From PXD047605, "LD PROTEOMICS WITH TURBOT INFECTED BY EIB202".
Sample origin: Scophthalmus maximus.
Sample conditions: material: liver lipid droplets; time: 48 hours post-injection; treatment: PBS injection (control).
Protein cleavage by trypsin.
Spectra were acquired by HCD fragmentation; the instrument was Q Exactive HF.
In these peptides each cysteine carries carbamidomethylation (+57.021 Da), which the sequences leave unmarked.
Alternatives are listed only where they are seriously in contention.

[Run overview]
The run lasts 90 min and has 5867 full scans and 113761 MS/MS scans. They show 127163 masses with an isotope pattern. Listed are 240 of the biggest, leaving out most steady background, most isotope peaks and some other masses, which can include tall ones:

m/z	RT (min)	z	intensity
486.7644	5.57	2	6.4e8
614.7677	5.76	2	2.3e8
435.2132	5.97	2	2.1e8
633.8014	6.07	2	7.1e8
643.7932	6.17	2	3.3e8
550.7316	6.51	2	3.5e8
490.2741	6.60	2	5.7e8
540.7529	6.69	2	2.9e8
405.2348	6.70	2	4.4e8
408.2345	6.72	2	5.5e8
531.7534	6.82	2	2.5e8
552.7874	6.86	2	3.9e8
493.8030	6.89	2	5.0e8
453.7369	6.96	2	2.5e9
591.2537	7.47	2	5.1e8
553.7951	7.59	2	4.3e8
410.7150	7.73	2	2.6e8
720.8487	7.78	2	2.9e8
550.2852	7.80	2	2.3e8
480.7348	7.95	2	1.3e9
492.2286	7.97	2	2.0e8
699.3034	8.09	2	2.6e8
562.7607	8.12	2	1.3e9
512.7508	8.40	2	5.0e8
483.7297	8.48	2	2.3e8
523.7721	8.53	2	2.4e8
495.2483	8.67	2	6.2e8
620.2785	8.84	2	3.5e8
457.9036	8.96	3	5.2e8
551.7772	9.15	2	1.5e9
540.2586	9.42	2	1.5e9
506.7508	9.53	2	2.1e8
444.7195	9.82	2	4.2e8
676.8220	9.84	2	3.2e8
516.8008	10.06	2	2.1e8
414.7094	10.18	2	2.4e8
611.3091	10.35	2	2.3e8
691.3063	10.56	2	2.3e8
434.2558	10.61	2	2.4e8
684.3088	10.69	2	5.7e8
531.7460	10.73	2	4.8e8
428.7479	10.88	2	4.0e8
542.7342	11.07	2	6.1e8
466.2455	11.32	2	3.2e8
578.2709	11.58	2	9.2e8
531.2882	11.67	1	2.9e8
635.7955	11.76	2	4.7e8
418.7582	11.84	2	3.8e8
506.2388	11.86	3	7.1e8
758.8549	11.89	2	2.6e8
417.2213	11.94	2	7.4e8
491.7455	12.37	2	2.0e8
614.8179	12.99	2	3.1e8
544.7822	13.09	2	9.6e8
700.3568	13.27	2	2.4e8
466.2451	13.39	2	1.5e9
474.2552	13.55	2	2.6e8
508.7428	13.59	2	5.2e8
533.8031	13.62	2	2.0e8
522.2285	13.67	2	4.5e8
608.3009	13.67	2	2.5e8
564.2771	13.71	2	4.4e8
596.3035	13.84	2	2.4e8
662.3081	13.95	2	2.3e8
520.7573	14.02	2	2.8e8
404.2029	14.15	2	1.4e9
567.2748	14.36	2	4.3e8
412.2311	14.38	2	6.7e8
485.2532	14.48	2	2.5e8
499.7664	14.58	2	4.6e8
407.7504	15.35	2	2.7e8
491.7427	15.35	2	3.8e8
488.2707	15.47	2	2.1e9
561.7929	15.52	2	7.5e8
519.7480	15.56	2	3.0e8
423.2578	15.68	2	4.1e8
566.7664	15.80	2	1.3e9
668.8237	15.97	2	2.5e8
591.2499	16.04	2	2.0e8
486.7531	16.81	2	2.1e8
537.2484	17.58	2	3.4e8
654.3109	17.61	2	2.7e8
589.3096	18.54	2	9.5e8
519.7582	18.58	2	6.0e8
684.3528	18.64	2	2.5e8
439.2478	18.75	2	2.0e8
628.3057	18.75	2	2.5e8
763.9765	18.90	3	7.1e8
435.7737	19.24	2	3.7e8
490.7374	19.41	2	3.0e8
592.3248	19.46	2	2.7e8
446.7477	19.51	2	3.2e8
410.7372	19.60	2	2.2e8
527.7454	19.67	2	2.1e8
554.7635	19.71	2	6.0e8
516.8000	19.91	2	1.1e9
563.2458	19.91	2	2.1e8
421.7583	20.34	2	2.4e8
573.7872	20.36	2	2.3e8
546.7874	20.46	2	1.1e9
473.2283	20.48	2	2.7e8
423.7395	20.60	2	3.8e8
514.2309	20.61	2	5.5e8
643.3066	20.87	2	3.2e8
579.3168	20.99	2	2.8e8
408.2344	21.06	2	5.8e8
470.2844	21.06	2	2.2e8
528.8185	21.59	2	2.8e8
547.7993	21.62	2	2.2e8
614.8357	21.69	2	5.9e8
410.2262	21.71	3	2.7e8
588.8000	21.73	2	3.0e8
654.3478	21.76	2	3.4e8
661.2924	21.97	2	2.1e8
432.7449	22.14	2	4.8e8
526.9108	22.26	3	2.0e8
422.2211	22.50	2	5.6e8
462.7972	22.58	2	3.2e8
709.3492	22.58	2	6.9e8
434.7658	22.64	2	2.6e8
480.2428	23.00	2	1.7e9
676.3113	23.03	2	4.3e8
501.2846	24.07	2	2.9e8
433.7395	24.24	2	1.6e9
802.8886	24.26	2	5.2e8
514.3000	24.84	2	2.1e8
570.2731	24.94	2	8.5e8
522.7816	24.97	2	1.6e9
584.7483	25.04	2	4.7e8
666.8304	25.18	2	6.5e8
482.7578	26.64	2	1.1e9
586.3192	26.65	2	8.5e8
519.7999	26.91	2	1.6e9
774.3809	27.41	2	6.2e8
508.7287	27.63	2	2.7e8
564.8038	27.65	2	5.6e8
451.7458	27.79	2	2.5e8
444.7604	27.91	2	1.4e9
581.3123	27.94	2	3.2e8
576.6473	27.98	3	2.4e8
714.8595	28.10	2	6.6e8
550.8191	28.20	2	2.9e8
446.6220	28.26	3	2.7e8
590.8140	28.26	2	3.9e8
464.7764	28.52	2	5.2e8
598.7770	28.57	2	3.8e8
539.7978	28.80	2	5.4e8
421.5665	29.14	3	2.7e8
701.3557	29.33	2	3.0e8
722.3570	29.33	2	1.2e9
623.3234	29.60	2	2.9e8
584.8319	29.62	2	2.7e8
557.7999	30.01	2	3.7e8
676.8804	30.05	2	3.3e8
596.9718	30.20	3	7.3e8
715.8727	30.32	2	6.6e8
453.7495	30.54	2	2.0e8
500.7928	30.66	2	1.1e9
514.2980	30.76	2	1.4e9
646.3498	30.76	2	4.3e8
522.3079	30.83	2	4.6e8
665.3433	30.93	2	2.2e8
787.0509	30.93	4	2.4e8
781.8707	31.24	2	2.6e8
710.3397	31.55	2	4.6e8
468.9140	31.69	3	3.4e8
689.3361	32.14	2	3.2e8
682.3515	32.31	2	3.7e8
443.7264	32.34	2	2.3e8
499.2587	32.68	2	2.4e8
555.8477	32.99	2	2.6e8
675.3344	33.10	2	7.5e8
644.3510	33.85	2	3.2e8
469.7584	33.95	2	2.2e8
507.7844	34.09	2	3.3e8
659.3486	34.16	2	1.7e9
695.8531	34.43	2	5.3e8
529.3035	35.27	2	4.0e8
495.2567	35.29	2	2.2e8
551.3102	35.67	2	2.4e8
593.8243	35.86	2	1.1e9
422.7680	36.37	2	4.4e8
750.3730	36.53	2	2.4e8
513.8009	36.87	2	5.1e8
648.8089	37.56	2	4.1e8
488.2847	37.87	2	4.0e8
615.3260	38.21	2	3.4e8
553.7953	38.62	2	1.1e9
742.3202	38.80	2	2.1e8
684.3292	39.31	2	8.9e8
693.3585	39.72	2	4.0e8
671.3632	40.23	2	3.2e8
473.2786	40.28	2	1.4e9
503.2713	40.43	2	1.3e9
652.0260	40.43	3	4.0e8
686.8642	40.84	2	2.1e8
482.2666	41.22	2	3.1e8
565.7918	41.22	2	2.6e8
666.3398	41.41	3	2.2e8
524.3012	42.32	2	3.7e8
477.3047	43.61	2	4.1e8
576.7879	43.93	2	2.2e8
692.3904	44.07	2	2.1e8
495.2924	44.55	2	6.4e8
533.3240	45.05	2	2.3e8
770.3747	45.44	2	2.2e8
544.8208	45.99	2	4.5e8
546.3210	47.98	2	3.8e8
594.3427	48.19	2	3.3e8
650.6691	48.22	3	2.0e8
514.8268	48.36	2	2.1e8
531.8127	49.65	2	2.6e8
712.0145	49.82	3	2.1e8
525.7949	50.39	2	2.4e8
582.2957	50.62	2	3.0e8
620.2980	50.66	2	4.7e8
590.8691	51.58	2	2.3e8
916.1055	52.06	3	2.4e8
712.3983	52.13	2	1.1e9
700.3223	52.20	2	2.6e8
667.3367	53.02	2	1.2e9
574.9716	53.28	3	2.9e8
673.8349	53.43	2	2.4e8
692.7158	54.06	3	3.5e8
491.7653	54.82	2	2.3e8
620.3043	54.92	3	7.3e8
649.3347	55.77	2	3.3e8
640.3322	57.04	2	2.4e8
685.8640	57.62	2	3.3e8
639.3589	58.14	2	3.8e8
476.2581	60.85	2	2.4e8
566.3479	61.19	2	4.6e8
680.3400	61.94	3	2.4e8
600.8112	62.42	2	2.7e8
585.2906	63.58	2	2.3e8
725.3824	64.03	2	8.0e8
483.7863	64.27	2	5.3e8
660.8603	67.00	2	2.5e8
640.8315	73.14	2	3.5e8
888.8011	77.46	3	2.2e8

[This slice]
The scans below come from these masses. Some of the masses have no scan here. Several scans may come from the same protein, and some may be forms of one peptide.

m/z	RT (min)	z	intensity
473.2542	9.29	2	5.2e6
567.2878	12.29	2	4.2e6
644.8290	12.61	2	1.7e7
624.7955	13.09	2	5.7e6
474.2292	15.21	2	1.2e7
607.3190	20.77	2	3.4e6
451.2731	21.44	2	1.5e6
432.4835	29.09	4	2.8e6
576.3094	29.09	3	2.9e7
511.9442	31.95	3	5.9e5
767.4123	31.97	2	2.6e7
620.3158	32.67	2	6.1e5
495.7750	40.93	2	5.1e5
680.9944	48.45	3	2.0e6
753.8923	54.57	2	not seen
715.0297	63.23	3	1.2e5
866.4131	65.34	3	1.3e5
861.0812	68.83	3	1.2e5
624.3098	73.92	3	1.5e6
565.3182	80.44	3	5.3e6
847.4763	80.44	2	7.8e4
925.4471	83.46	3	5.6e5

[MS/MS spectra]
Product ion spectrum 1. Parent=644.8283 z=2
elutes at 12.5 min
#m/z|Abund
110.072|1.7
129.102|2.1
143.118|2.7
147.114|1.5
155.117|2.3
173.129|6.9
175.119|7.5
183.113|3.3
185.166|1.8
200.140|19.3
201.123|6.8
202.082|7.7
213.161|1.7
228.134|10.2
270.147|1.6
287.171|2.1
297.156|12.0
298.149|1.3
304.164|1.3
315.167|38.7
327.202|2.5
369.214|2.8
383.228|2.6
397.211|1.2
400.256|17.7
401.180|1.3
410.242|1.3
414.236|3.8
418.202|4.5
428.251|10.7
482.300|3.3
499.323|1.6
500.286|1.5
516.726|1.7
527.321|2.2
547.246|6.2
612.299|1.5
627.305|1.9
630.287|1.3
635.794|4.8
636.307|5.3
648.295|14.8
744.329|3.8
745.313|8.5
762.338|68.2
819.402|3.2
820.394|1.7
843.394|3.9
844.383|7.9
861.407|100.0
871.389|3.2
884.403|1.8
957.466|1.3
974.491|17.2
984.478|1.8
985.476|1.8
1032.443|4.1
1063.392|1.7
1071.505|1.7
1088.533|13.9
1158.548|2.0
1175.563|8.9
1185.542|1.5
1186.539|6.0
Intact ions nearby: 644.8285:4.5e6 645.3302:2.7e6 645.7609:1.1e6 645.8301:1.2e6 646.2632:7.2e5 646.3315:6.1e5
Best match: LSNIVNTENER
P(correct): 0.99
Explained peaks: y(1) +R 175.119; y(2) +E 304.164; y(3) +N 418.202; y(4) +E 547.246; y(5) +T 648.295; y(6) +N 762.338; y(7) +V 861.407; y(8) +I 974.491; y(9) +N 1088.533; y(10) +S 1175.563; b(2) +LS 201.123; b(3) +N 315.167; b(4) +I 428.251; b(5) +V 527.321; y(3)-NH3 401.180; y(5)-H2O 630.287; y(6)-H2O 744.329; y(6)-NH3 745.313; y(7)-H2O 843.394; y(7)-NH3 844.383; y(8)-NH3 957.466; y(9)-NH3 1071.505; y(10)-NH3 1158.548; b(2)-H2O 183.113; b(3)-H2O 297.156; b(4)-H2O 410.242; a(2) 173.129; a(3) 287.171; a(4) 400.256; a(5) 499.323; int(IV-CO) 185.166; int(NI-CO) 200.140; int(SN) 202.082; int(IV) 213.161; int(NI) 228.134; int(NIV) 327.202; int(SNIV) 414.236

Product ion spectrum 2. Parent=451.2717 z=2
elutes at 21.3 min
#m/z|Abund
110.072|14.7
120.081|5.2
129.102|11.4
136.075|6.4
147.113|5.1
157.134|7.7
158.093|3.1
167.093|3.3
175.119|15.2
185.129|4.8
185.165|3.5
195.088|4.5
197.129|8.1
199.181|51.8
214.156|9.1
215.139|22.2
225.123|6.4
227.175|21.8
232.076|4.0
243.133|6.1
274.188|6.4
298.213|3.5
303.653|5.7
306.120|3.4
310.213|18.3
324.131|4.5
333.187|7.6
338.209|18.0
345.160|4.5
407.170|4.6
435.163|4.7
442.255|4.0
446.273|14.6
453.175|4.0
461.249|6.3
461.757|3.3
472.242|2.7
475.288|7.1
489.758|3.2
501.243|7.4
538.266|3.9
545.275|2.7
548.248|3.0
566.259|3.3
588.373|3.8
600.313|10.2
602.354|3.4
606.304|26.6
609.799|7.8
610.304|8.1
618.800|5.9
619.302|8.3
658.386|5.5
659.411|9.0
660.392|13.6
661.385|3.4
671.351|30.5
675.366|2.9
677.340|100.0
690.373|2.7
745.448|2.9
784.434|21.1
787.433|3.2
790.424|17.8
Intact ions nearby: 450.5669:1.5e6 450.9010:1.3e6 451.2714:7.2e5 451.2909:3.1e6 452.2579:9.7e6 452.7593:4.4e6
Best match: ELALVQTK
P(correct): 0.60
Explained peaks: y(1) +K 147.113; y(4) +VQT 475.288; y(5) +L 588.373; y(6) +A 659.411; b(2) +EL 243.133; y(1)-H2O 129.102; b(2)-H2O 225.123; a(2) 215.139
Probable co-eluting peptide: IEEGHLAVYYR (3+), giving y(1) 175.119; y(3) 501.243; b(5) 566.259; y(4) 600.313; y(5) 671.351; y(6) 784.434

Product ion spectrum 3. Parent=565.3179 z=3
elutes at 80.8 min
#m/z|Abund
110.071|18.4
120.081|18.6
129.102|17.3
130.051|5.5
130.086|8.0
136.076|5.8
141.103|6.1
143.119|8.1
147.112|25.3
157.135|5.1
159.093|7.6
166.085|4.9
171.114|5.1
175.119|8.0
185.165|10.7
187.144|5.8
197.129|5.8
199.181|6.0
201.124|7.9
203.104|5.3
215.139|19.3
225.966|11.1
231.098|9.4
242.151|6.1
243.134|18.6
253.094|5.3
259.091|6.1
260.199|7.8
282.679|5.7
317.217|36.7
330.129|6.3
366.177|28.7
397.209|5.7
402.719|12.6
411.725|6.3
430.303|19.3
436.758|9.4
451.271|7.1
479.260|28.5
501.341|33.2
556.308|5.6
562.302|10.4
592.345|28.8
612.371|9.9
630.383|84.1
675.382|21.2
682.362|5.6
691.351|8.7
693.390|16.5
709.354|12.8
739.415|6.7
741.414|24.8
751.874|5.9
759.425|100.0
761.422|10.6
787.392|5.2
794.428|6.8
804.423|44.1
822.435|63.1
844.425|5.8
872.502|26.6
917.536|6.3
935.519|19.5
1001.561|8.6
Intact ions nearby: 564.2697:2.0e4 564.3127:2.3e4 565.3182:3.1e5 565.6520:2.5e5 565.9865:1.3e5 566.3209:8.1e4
Best match: IDHILTELEEALGLK
P(correct): 0.99
Explained peaks: y(1) +K 147.112; y(2) +L 260.199; y(3) +G 317.217; y(4) +L 430.303; y(5) +A 501.341; y(6) +E 630.383; y(7) +E 759.425; y(8) +L 872.502; y(8)²⁺ 436.758; y(9) +E 1001.561; b(3) +IDH 366.177; b(4) +I 479.260; b(5) +L 592.345; b(6) +T 693.390; b(7) +E 822.435; b(7)²⁺ 411.725; b(8) +L 935.519; y(1)-H2O 129.102; y(1)-NH3 130.086; y(6)-H2O 612.371; y(7)-H2O 741.414; b(6)-H2O 675.382; b(7)-H2O 804.423; b(7)-H2O²⁺ 402.719; a(2) 201.124; int(LG-CO) 143.119; int(LG) 171.114; int(LT-CO) 187.144; int(LT-H2O) 197.129; int(TE-CO) 203.104; int(LT) 215.139; int(TE) 231.098; int(ALG) 242.151; int(EL) 243.134; int(DH) 253.094; int(EE) 259.091; int(EEA) 330.129; Imm-H 110.071

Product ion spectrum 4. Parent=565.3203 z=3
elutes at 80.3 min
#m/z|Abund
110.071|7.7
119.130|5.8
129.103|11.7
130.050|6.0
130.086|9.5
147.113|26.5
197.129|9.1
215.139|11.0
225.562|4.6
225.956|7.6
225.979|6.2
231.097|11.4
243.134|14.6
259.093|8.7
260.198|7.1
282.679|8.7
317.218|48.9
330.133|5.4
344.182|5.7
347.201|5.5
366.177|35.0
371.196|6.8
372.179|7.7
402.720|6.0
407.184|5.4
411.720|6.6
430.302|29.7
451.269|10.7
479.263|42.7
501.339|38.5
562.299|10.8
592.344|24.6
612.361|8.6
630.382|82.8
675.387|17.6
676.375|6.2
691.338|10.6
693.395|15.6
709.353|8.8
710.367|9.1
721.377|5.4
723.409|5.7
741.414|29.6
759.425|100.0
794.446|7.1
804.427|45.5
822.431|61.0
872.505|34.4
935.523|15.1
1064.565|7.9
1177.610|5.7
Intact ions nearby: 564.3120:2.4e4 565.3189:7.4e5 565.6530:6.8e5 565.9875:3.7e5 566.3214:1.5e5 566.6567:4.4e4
The same precursor as scan 3 and at about the same time. The peaks in common include scan 3's y(1), y(2), y(3), y(4), y(5), y(6), y(7) and y(8).
Best match: IDHILTELEEALGLK
P(correct): 0.99
Explained peaks: y(1) +K 147.113; y(2) +L 260.198; y(3) +G 317.218; y(4) +L 430.302; y(5) +A 501.339; y(6) +E 630.382; y(7) +E 759.425; y(8) +L 872.505; b(3) +IDH 366.177; b(4) +I 479.263; b(5) +L 592.344; b(6) +T 693.395; b(6)²⁺ 347.201; b(7) +E 822.431; b(7)²⁺ 411.720; b(8) +L 935.523; b(9) +E 1064.565; y(1)-H2O 129.103; y(1)-NH3 130.086; y(7)-H2O 741.414; b(6)-H2O 675.387; b(7)-H2O 804.427; b(7)-H2O²⁺ 402.720; a(4) 451.269; a(7) 794.446; int(LT-H2O) 197.129; int(LT) 215.139; int(TE) 231.097; int(EL) 243.134; int(EE) 259.093; int(LTE) 344.182; int(ELE) 372.179; Imm-H 110.071

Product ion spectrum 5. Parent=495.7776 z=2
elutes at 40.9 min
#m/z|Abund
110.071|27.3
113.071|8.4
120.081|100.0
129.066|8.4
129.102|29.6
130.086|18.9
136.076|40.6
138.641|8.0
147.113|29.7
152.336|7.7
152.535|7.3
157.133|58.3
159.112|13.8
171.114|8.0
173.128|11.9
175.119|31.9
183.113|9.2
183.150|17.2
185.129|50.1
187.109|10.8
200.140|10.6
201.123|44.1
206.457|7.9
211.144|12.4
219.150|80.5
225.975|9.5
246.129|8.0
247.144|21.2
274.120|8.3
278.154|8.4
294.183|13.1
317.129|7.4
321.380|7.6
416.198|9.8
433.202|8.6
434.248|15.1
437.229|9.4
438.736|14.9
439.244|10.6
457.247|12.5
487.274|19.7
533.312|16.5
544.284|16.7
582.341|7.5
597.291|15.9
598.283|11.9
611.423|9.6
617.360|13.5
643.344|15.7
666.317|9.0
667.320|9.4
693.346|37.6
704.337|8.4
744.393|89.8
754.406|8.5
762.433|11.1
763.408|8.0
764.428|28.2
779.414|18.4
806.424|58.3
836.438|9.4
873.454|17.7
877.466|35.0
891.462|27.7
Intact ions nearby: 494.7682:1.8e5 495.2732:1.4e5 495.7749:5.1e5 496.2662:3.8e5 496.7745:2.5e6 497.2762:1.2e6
Best match: LALCVGVMK
P(correct): 0.99
Explained peaks: y(1) +K 147.113; y(2) +M 278.154; y(4) +GV 434.248; y(5) +V 533.312; y(6) +C 693.346; y(7) +L 806.424; y(8) +A 877.466; b(2) +LA 185.129; y(1)-H2O 129.102; y(1)-NH3 130.086; a(2) 157.133; int(CVG) 317.129; int(CVGV) 416.198

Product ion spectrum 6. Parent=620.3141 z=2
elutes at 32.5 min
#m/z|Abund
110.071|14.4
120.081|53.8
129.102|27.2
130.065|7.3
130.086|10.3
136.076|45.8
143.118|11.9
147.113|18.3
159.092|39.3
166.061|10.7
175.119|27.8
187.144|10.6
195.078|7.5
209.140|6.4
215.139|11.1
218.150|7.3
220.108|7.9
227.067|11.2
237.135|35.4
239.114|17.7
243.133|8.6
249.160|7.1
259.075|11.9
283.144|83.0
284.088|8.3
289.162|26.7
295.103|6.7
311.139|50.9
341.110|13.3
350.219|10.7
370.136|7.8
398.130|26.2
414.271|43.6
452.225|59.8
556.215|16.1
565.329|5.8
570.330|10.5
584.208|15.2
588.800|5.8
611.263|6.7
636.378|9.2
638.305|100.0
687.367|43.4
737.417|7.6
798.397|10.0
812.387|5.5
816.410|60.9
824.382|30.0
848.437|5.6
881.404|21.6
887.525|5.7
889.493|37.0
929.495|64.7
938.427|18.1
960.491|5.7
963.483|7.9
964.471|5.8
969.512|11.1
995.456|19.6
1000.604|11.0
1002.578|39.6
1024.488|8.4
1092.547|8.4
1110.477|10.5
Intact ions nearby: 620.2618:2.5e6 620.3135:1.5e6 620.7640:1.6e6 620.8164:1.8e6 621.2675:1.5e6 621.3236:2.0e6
Best match: FYIEGSEPGLK
P(correct): 0.99
Explained peaks: y(1) +K 147.113; y(4) +PGL 414.271; y(7) +GSE 687.367; y(8) +E 816.410; y(9) +I 929.495; y(10) +Y 1092.547; b(2) +FY 311.139; y(1)-H2O 129.102; y(1)-NH3 130.086; y(8)-H2O 798.397; a(2) 283.144; Imm-F 120.081; Imm-Y 136.076
Probable co-eluting peptide: EDGGGWWYNR (2+), giving y(1) 175.119; y(2) 289.162; y(3) 452.225; y(4) 638.305; y(5) 824.382; y(6) 881.404; y(7) 938.427; y(9) 1110.477

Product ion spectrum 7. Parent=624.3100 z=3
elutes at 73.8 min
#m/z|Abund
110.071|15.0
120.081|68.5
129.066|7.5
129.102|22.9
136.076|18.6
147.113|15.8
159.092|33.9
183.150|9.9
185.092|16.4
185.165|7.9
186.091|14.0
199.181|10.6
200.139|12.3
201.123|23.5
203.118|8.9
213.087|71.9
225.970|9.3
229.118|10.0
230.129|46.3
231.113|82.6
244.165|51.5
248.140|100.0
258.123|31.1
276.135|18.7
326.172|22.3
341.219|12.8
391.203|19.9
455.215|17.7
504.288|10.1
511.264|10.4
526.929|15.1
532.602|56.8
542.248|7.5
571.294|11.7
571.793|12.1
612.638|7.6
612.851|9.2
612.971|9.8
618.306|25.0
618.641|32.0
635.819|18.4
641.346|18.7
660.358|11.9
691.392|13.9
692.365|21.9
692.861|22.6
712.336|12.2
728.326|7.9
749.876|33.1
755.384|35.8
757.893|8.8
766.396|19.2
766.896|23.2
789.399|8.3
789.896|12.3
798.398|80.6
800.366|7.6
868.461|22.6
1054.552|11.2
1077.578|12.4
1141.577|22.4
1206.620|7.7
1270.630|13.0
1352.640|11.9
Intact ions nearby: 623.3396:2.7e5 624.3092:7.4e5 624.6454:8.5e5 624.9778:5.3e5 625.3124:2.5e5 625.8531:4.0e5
Best match: QFPDIESWLNHIM(ox)PK
P(correct): 0.99
Explained peaks: y(1) +K 147.113; y(2) +P 244.165; y(3) +M(ox) 391.203; y(4) +I 504.288; y(5) +H 641.346; y(6) +N 755.384; y(7) +L 868.461; y(8) +W 1054.552; y(9) +S 1141.577; y(9)²⁺ 571.294; y(10) +E 1270.630; y(10)²⁺ 635.819; y(11)²⁺ +I 692.365; y(12)²⁺ +D 749.876; y(13)²⁺ +P 798.398; y(13)³⁺ 532.602; b(2) +QF 276.135; y(1)-H2O 129.102; y(6)-CH4SO 691.392; y(11)-CH4SO²⁺ 660.358; y(13)-CH4SO²⁺ 766.396; y(13)-H2O²⁺ 789.399; y(13)-NH3²⁺ 789.896; b(2)-H2O 258.123; b(6)-H2O 712.336; a(2) 248.140; precursor-H2O³⁺ 618.306; precursor-NH3³⁺ 618.641; int(PD-CO) 185.092; int(DI-CO) 201.123; int(PD) 213.087; int(DI) 229.118; int(PDI) 326.172; int(PDIE) 455.215; int(PDIES) 542.248; int(PDIESW) 728.326; Imm-H 110.071; Imm-F 120.081; Imm-W 159.092; y(9)²⁺ iso1 571.793; y(11)²⁺ iso1 692.861; y(13)-CH4SO²⁺ iso1 766.896

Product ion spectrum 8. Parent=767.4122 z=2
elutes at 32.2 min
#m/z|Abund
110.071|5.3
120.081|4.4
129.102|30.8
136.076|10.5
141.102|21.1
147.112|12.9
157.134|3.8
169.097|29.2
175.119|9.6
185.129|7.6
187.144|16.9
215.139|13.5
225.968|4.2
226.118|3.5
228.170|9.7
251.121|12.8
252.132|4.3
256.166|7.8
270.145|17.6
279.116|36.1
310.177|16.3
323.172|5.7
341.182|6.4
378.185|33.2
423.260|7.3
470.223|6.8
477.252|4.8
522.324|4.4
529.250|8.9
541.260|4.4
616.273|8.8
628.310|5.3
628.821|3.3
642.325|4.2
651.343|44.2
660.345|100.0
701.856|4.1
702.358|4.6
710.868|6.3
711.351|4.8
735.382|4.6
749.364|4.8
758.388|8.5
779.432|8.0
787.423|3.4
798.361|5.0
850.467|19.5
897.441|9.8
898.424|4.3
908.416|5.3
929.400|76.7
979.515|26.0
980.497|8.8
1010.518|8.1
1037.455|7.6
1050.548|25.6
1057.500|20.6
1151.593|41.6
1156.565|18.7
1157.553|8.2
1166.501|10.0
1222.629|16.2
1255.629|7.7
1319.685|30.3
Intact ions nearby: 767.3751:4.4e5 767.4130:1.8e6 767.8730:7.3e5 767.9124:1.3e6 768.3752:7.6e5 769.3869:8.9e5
Best match: LTPATAEAQEVIYK
P(correct): 0.99
Explained peaks: y(1) +K 147.112; y(2) +Y 310.177; y(3) +I 423.260; y(4) +V 522.324; y(6) +QE 779.432; y(7) +A 850.467; y(8) +E 979.515; y(9) +A 1050.548; y(10) +T 1151.593; y(11) +A 1222.629; y(12) +P 1319.685; y(12)²⁺ 660.345; y(13)²⁺ +T 710.868; b(2) +LT 215.139; y(1)-H2O 129.102; y(12)-H2O²⁺ 651.343; y(13)-H2O²⁺ 701.856; y(13)-NH3²⁺ 702.358; a(2) 187.144; int(PA-CO) 141.102; int(PA) 169.097; int(TPA-H2O) 252.132; int(TPA) 270.145; int(PATA) 341.182; int(PATAE) 470.223; int(PATAEA) 541.260; Imm-Y 136.076
Probable co-eluting peptide: IAALEEQLDM(ox)ETR (2+), giving y(1) 175.119; b(2) 185.129; b(3) 256.166; y(7) 908.416; y(8) 1037.455; y(9) 1166.501

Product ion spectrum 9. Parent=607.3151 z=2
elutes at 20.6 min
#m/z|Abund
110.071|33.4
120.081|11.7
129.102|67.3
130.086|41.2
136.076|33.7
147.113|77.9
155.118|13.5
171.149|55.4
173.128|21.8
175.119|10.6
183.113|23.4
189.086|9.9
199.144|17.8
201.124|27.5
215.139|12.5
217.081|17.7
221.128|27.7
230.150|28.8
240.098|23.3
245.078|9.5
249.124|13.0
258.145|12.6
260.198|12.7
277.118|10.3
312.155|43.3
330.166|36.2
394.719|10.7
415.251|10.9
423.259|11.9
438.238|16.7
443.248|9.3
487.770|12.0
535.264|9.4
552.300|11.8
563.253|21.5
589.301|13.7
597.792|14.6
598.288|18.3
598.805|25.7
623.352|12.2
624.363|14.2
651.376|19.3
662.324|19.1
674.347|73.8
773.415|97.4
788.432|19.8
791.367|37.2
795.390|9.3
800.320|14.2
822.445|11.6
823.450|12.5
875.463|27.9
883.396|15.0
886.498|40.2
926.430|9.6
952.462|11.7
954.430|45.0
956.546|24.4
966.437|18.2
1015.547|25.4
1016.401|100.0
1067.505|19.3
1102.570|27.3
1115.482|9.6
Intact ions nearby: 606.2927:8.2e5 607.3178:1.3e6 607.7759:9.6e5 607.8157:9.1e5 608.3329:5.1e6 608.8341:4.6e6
Best match: (pyro)-QQVSHVEYLK
P(correct): 0.99
Explained peaks: y(1) +K 147.113; y(2) +L 260.198; y(3) +Y 423.259; y(4) +E 552.300; y(5) +V 651.376; y(6) +H 788.432; y(6)²⁺ 394.719; y(7) +S 875.463; y(7)²⁺ 438.238; y(8)²⁺ +V 487.770; y(9) +Q 1102.570; b(2) +(pyro)-QQ 240.098; b(5) +VSH 563.253; b(6) +V 662.324; b(7) +E 791.367; b(8) +Y 954.430; b(9) +L 1067.505; y(1)-H2O 129.102; y(1)-NH3 130.086; a(5) 535.264; a(8) 926.430; precursor-NH3²⁺ 598.805; Imm-H 110.071; Imm-Y 136.076

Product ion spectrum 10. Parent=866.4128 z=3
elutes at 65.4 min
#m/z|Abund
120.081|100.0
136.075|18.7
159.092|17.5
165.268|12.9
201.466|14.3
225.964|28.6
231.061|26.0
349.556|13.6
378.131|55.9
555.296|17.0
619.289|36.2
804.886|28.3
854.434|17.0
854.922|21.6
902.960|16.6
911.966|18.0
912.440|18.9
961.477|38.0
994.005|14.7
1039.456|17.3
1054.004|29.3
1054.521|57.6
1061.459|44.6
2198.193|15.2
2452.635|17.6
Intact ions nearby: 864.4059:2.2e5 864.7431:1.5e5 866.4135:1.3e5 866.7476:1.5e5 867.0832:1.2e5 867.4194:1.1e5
Best match: DDFLGQVDVPLSHLPTEDPAM(ox)ER
P(correct): 0.85
Explained peaks: y(5) 619.289; y(9) 1061.459; y(14)²⁺ 804.886; y(15)²⁺ +V 854.434; y(17)²⁺ +VD 961.477; y(19)²⁺ +GQ 1054.004; b(2) +DD 231.061; b(3) +F 378.131; Imm-F 120.081

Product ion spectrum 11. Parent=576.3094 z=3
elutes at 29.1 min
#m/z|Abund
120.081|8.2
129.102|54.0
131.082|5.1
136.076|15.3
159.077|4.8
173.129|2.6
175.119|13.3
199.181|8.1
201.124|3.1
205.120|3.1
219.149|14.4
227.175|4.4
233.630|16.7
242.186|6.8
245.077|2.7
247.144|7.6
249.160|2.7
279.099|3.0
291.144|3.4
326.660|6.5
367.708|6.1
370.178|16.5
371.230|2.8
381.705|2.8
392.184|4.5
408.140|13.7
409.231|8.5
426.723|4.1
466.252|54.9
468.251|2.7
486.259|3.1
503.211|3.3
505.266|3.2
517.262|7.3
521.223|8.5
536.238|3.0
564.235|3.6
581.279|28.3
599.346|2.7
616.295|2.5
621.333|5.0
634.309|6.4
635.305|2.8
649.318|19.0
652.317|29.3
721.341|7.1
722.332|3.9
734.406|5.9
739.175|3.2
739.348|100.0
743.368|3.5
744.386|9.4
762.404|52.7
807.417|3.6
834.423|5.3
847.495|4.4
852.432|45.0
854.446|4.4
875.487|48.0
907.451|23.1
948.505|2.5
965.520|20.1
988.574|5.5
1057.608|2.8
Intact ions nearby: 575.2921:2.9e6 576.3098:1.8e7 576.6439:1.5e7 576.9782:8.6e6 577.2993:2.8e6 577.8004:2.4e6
Best match: LKEDYILLSADGPHR
P(correct): 0.99
Explained peaks: y(1) +R 175.119; y(3) +PH 409.231; y(3)²⁺ 205.120; y(4) +G 466.252; y(4)²⁺ 233.630; y(5) +D 581.279; y(5)²⁺ 291.144; y(6) +A 652.317; y(6)²⁺ 326.660; y(7) +S 739.348; y(7)²⁺ 370.178; y(8) +L 852.432; y(8)²⁺ 426.723; y(9) +L 965.520; y(11)²⁺ +YI 621.333; y(13)²⁺ +ED 743.368; y(14)²⁺ +K 807.417; b(2) +LK 242.186; b(3) +E 371.230; b(4) +D 486.259; b(5) +Y 649.318; b(6) +I 762.404; b(6)²⁺ 381.705; b(7) +L 875.487; b(8) +L 988.574; y(6)-H2O 634.309; y(7)-H2O 721.341; y(8)-H2O 834.423; b(4)-H2O 468.251; b(6)-H2O 744.386; a(6) 734.406; a(7) 847.495; int(SA-CO) 131.082; int(SA) 159.077; int(LS-CO) 173.129; int(IL-CO) 199.181; int(LS) 201.124; int(IL) 227.175; int(ED) 245.077; int(DY) 279.099; int(DYI) 392.184; int(EDY) 408.140; int(DYIL) 505.266; int(EDYI) 521.223; int(KEDY) 536.238; Imm-Y 136.076

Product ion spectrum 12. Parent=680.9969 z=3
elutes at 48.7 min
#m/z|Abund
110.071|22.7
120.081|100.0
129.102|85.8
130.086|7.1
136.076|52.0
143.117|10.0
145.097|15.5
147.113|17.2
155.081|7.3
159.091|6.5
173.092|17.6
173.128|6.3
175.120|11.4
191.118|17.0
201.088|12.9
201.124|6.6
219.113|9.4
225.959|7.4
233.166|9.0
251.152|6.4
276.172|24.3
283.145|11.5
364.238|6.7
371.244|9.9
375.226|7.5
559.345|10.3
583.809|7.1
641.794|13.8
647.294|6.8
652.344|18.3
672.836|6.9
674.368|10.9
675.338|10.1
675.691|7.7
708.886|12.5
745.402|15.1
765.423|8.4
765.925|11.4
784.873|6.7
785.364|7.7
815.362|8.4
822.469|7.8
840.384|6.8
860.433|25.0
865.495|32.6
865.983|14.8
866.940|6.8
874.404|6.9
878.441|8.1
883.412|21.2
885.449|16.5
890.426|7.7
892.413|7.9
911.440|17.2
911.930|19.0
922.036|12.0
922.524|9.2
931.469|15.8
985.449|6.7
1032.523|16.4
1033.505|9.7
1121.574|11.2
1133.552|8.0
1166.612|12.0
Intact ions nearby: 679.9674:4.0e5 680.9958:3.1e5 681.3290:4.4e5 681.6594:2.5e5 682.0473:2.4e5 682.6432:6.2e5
Best match: FKPPMCFTTADADLAVEK
P(correct): 0.99
Explained peaks: y(1) +K 147.113; y(3) +VE 375.226; y(5) +LA 559.345; y(6) +D 674.368; y(7) +A 745.402; y(8) +D 860.433; y(9) +A 931.469; y(10) +T 1032.523; y(11) +T 1133.552; b(2) +FK 276.172; b(16)²⁺ 883.412; y(1)-H2O 129.102; y(1)-NH3 130.086; b(16)-H2O²⁺ 874.404; Imm-F 120.081

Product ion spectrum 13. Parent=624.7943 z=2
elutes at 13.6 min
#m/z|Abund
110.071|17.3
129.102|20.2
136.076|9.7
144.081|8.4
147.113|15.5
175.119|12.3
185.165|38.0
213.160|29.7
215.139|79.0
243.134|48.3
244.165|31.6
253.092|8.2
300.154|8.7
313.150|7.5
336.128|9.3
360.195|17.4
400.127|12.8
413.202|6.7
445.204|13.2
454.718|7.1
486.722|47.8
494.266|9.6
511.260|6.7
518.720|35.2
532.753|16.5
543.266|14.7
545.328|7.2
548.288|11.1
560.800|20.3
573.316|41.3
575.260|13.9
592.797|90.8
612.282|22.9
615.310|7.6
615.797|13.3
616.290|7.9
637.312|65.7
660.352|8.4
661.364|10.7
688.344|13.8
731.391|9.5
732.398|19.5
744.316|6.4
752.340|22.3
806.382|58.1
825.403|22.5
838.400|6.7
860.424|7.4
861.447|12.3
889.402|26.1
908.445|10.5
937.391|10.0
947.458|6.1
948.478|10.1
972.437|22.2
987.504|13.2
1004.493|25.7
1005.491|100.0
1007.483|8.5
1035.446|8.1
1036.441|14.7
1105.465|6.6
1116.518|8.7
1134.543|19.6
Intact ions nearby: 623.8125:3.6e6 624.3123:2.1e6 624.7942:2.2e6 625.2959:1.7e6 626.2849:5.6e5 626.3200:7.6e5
Best match: unassigned
Several fragments fit a peptide of similar m/z: LEGSEADTSLPK (2+), giving y(1) 147.113; b(2) 243.134; y(2) 244.165; b(3) 300.154; y(5) 545.328; y(6) 660.352; y(7) 731.391; y(10) 1004.493

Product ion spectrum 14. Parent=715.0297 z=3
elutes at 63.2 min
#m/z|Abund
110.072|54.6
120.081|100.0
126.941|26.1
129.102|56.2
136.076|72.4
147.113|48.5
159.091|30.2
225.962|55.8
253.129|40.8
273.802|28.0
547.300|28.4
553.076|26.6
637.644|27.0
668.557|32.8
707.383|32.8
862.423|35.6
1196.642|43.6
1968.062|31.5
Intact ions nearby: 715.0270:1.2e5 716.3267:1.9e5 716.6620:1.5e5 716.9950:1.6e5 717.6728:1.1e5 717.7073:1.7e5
Best match: unknown

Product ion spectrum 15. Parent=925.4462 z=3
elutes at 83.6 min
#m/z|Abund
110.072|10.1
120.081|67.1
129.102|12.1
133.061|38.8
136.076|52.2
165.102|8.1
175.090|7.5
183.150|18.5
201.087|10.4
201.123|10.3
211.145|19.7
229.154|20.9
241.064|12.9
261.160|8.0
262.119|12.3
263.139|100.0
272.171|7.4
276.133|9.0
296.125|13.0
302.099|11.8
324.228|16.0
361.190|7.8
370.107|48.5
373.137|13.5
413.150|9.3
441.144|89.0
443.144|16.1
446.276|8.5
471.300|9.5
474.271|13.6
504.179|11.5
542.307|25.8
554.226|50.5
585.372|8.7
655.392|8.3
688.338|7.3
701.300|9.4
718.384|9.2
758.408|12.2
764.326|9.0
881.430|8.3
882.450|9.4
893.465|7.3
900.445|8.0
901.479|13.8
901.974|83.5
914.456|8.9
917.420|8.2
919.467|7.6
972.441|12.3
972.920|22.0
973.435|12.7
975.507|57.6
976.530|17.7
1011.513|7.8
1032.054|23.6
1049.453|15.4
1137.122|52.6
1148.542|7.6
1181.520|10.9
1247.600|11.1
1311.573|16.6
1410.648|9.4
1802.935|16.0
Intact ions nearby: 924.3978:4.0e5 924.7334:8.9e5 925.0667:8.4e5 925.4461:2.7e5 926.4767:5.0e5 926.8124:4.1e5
Best match: unidentified

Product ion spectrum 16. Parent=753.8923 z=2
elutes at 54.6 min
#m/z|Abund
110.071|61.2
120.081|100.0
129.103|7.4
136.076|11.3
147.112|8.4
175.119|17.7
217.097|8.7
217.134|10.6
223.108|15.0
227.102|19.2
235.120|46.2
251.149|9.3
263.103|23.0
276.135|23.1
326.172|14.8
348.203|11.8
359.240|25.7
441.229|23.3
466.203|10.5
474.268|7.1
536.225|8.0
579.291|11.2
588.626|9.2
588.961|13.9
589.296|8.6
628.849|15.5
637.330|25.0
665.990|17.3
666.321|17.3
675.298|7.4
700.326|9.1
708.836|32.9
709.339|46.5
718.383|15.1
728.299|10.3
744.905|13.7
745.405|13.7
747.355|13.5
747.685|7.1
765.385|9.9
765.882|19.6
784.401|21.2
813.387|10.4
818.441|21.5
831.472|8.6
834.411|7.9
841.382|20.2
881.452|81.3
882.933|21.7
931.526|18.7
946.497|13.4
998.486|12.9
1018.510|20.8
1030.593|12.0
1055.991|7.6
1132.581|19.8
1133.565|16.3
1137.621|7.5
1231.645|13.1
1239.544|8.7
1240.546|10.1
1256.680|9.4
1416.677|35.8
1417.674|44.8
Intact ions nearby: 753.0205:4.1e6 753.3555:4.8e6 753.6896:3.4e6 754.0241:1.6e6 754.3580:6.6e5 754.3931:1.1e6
Best match: FQVWDLGGQTSIR
P(correct): 0.85
Explained peaks: y(1) +R 175.119; y(7) 718.383; y(8) +L 831.472; y(9) +D 946.497; y(10) +W 1132.581; y(11) +V 1231.645; b(2) +FQ 276.135; Imm-F 120.081
Probable co-eluting peptide: FDSGSPHLPWDHPFYDIAR (3+), giving b(2) 263.103; y(3) 359.240; y(4) 474.268; y(5) 637.330; b(7) 728.299; y(6) 784.401; b(8) 841.382; y(7) 881.452; y(8) 1018.510; b(11) 1239.544; y(11) 1416.677

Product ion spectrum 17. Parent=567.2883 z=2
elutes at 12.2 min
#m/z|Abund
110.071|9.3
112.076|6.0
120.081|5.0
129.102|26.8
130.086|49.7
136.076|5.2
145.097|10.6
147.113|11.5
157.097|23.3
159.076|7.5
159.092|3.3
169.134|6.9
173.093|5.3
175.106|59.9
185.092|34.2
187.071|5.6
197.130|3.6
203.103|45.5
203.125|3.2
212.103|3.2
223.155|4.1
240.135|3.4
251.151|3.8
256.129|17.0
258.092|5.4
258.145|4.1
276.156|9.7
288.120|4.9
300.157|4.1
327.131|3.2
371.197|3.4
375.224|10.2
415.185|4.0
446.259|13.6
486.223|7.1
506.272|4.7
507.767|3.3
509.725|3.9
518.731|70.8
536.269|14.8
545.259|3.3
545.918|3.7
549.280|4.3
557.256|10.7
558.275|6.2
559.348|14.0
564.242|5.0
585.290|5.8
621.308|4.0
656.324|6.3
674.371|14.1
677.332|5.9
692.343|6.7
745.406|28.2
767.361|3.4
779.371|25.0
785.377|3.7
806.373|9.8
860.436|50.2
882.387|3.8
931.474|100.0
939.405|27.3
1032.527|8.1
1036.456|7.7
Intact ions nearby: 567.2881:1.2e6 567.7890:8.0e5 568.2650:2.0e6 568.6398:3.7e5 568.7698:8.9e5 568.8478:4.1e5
Against scan 12, this peptide measures about 907.41 Da lighter. Recurring here: that scan's y(1), y(3), y(5), y(6), y(7), y(8), y(9) and y(10).
Best match: TTADADLAVEK
P(correct): 0.99
Explained peaks: y(1) +K 147.113; y(2) +E 276.156; y(3) +V 375.224; y(4) +A 446.259; y(5) +L 559.348; y(6) +D 674.371; y(7) +A 745.406; y(8) +D 860.436; y(9) +A 931.474; y(10) +T 1032.527; b(2) +TT 203.103; y(1)-H2O 129.102; y(1)-NH3 130.086; y(2)-H2O 258.145; y(10)-H2O²⁺ 507.767; b(2)-H2O 185.092; b(3)-H2O 256.129; a(2) 175.106; precursor-H2O²⁺ 558.275; int(TA-CO) 145.097; int(AD-CO) 159.076; int(TA) 173.093; int(AD) 187.071; int(TAD) 288.120; int(ADL) 300.157; int(DADL) 415.185

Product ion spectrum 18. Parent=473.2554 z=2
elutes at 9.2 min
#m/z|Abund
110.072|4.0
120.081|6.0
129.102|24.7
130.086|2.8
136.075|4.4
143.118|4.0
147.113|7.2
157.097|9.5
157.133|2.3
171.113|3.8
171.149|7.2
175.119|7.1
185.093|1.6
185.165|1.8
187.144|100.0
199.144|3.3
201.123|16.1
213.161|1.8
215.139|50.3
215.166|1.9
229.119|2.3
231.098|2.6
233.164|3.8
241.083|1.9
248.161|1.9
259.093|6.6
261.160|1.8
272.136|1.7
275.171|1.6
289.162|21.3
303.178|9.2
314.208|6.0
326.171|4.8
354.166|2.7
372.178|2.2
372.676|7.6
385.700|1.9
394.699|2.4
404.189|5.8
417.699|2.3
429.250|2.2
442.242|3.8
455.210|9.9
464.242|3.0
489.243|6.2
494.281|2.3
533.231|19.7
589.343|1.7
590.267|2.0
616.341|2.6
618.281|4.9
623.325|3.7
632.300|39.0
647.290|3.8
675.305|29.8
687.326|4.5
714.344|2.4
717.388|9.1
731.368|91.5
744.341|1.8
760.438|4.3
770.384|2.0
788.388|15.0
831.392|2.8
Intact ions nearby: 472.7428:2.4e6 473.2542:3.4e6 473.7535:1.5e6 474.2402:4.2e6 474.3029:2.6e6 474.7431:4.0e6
Best match: TIVVEDNR
P(correct): 0.99
Explained peaks: y(1) +R 175.119; y(2) +N 289.162; y(3) +D 404.189; y(4) +E 533.231; y(5) +V 632.300; y(6) +V 731.368; b(2) +TI 215.139; b(3) +V 314.208; y(2)-NH3 272.136; y(6)-NH3 714.344; a(2) 187.144; int(VV-CO) 171.149; int(IV-CO) 185.165; int(VV) 199.144; int(VE-CO) 201.123; int(IV) 213.161; int(VE) 229.119
Probable co-eluting peptide: GVLGEADQR (2+), giving b(2) 157.097; y(2) 303.178; y(4) 489.243; y(5) 618.281; y(6) 675.305; y(7) 788.388

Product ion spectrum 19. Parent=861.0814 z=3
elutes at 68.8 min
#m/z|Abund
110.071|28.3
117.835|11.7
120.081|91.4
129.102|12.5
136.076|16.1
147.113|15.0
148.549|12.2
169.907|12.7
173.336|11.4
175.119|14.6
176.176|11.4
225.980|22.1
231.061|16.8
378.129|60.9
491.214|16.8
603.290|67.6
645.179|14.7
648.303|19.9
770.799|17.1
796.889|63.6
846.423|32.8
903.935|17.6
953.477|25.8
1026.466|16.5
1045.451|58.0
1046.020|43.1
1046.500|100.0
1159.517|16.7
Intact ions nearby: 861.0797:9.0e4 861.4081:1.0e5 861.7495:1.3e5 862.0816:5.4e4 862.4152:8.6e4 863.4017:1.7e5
Compared with scan 10, the neutral mass is about 15.99 Da lighter. The peaks in common include scan 10's b(2) and b(3). Moved by the same mass, divided by the ion's charge: that scan's y(5) to 603.290, y(9) to 1045.451, y(14)²⁺ to 796.889, y(15)²⁺ to 846.423, y(17)²⁺ to 953.477.
Best match: DDFLGQVDVPLSHLPTEDPAMER
P(correct): 0.99
Explained peaks: y(1) +R 175.119; y(5) 603.290; y(9) 1045.451; y(11)²⁺ +HL 648.303; y(14)²⁺ +PLS 796.889; y(15)²⁺ +V 846.423; y(16)²⁺ +D 903.935; y(17)²⁺ +V 953.477; y(19)²⁺ +GQ 1046.020; b(2) +DD 231.061; b(3) +F 378.129; b(4) +L 491.214; Imm-H 110.071; Imm-F 120.081

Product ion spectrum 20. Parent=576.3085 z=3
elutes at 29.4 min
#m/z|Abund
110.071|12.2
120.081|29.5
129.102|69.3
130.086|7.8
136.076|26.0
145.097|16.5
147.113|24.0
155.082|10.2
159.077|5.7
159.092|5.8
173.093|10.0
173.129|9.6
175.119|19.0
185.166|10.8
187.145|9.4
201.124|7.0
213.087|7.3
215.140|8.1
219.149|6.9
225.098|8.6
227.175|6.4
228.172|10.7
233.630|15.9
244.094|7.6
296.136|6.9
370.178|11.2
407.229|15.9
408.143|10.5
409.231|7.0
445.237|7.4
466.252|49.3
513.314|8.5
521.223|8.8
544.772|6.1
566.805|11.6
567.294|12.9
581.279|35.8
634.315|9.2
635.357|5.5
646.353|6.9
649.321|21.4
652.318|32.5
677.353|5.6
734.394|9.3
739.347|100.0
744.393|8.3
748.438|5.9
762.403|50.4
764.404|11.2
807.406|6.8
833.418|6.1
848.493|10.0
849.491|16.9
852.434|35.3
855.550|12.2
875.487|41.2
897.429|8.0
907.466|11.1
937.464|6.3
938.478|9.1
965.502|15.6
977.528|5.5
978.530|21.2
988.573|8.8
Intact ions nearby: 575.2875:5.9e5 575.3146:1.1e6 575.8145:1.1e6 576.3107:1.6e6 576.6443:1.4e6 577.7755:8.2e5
The same precursor as scan 11 and at about the same time. Shared peaks include that scan's y(3), y(4), y(4)²⁺, y(5), y(6), y(7), y(7)²⁺ and y(8).
Best match: LKEDYILLSADGPHR
P(correct): 0.99
Explained peaks: y(1) +R 175.119; y(3) +PH 409.231; y(4) +G 466.252; y(4)²⁺ 233.630; y(5) +D 581.279; y(6) +A 652.318; y(7) +S 739.347; y(7)²⁺ 370.178; y(8) +L 852.434; b(5) 649.321; b(6) +I 762.403; b(7) +L 875.487; b(8) +L 988.573; b(6)-H2O 744.393; int(GP) 155.082; int(SA) 159.077; int(LS-CO) 173.129; int(LS) 201.124; int(IL) 227.175; int(ADG) 244.094; int(EDY) 408.143; int(EDYI) 521.223; Imm-H 110.071; Imm-Y 136.076

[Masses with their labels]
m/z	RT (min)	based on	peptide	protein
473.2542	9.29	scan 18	TIVVEDNR	timm21
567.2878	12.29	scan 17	TTADADLAVEK	Ethanolamine-phosphate phospho-lyase (A0A6A4S2D6)
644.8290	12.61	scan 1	LSNIVNTENER	Ethanolamine-phosphate phospho-lyase (A0A6A4S2D6)
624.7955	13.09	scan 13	no label	-
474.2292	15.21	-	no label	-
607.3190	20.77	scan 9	(pyro)-QQVSHVEYLK	timm21
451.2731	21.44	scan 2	ELALVQTK (uncertain)	E3 ubiquitin-protein ligase NEDD4-like (A0A2U9CI32), if the peptide is right
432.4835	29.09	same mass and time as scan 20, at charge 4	LKEDYILLSADGPHR	Ethanolamine-phosphate phospho-lyase (A0A6A4S2D6)
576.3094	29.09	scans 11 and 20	LKEDYILLSADGPHR	Ethanolamine-phosphate phospho-lyase (A0A6A4S2D6)
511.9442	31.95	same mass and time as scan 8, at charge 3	LTPATAEAQEVIYK	Ethanolamine-phosphate phospho-lyase (A0A6A4S2D6)
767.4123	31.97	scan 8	LTPATAEAQEVIYK	Ethanolamine-phosphate phospho-lyase (A0A6A4S2D6)
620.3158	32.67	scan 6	FYIEGSEPGLK	timm21
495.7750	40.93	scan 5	LALCVGVMK	Malignant T-cell-amplified sequence (A0A2U9C8A0)
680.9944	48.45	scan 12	FKPPMCFTTADADLAVEK	Ethanolamine-phosphate phospho-lyase (A0A6A4S2D6)
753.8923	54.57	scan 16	FQVWDLGGQTSIR	-
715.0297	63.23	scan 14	no label	-
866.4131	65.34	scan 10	DDFLGQVDVPLSHLPTEDPAM(ox)ER	E3 ubiquitin-protein ligase NEDD4-like (A0A2U9CI32)
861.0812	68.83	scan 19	DDFLGQVDVPLSHLPTEDPAMER	E3 ubiquitin-protein ligase NEDD4-like (A0A2U9CI32)
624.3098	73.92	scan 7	QFPDIESWLNHIM(ox)PK	Malignant T-cell-amplified sequence (A0A2U9C8A0)
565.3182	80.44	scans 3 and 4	IDHILTELEEALGLK	Ethanolamine-phosphate phospho-lyase (A0A6A4S2D6)
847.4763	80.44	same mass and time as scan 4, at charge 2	IDHILTELEEALGLK	Ethanolamine-phosphate phospho-lyase (A0A6A4S2D6)
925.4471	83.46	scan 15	no label	-

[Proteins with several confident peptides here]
- Scans 1, 3, 4, 8, 11, 12, 17 and 20: 6 peptides of Ethanolamine-phosphate phospho-lyase (F2P81_018481, A0A6A4S2D6). These scans cover residues 971-999 and 1004-1047 of its 1051 residues.
- Scans 5 and 7: 2 peptides of Malignant T-cell-amplified sequence (SMAX5B_009347, A0A2U9C8A0). These scans cover residues 32-46 and 141-149 of its 181 residues.
- Scans 6, 9 and 18: 3 peptides of Mitochondrial import inner membrane translocase subunit Tim21 (timm21, A0A8D3B4F5). These scans cover residues 184-193, 203-213 and 245-252 of its 252 residues.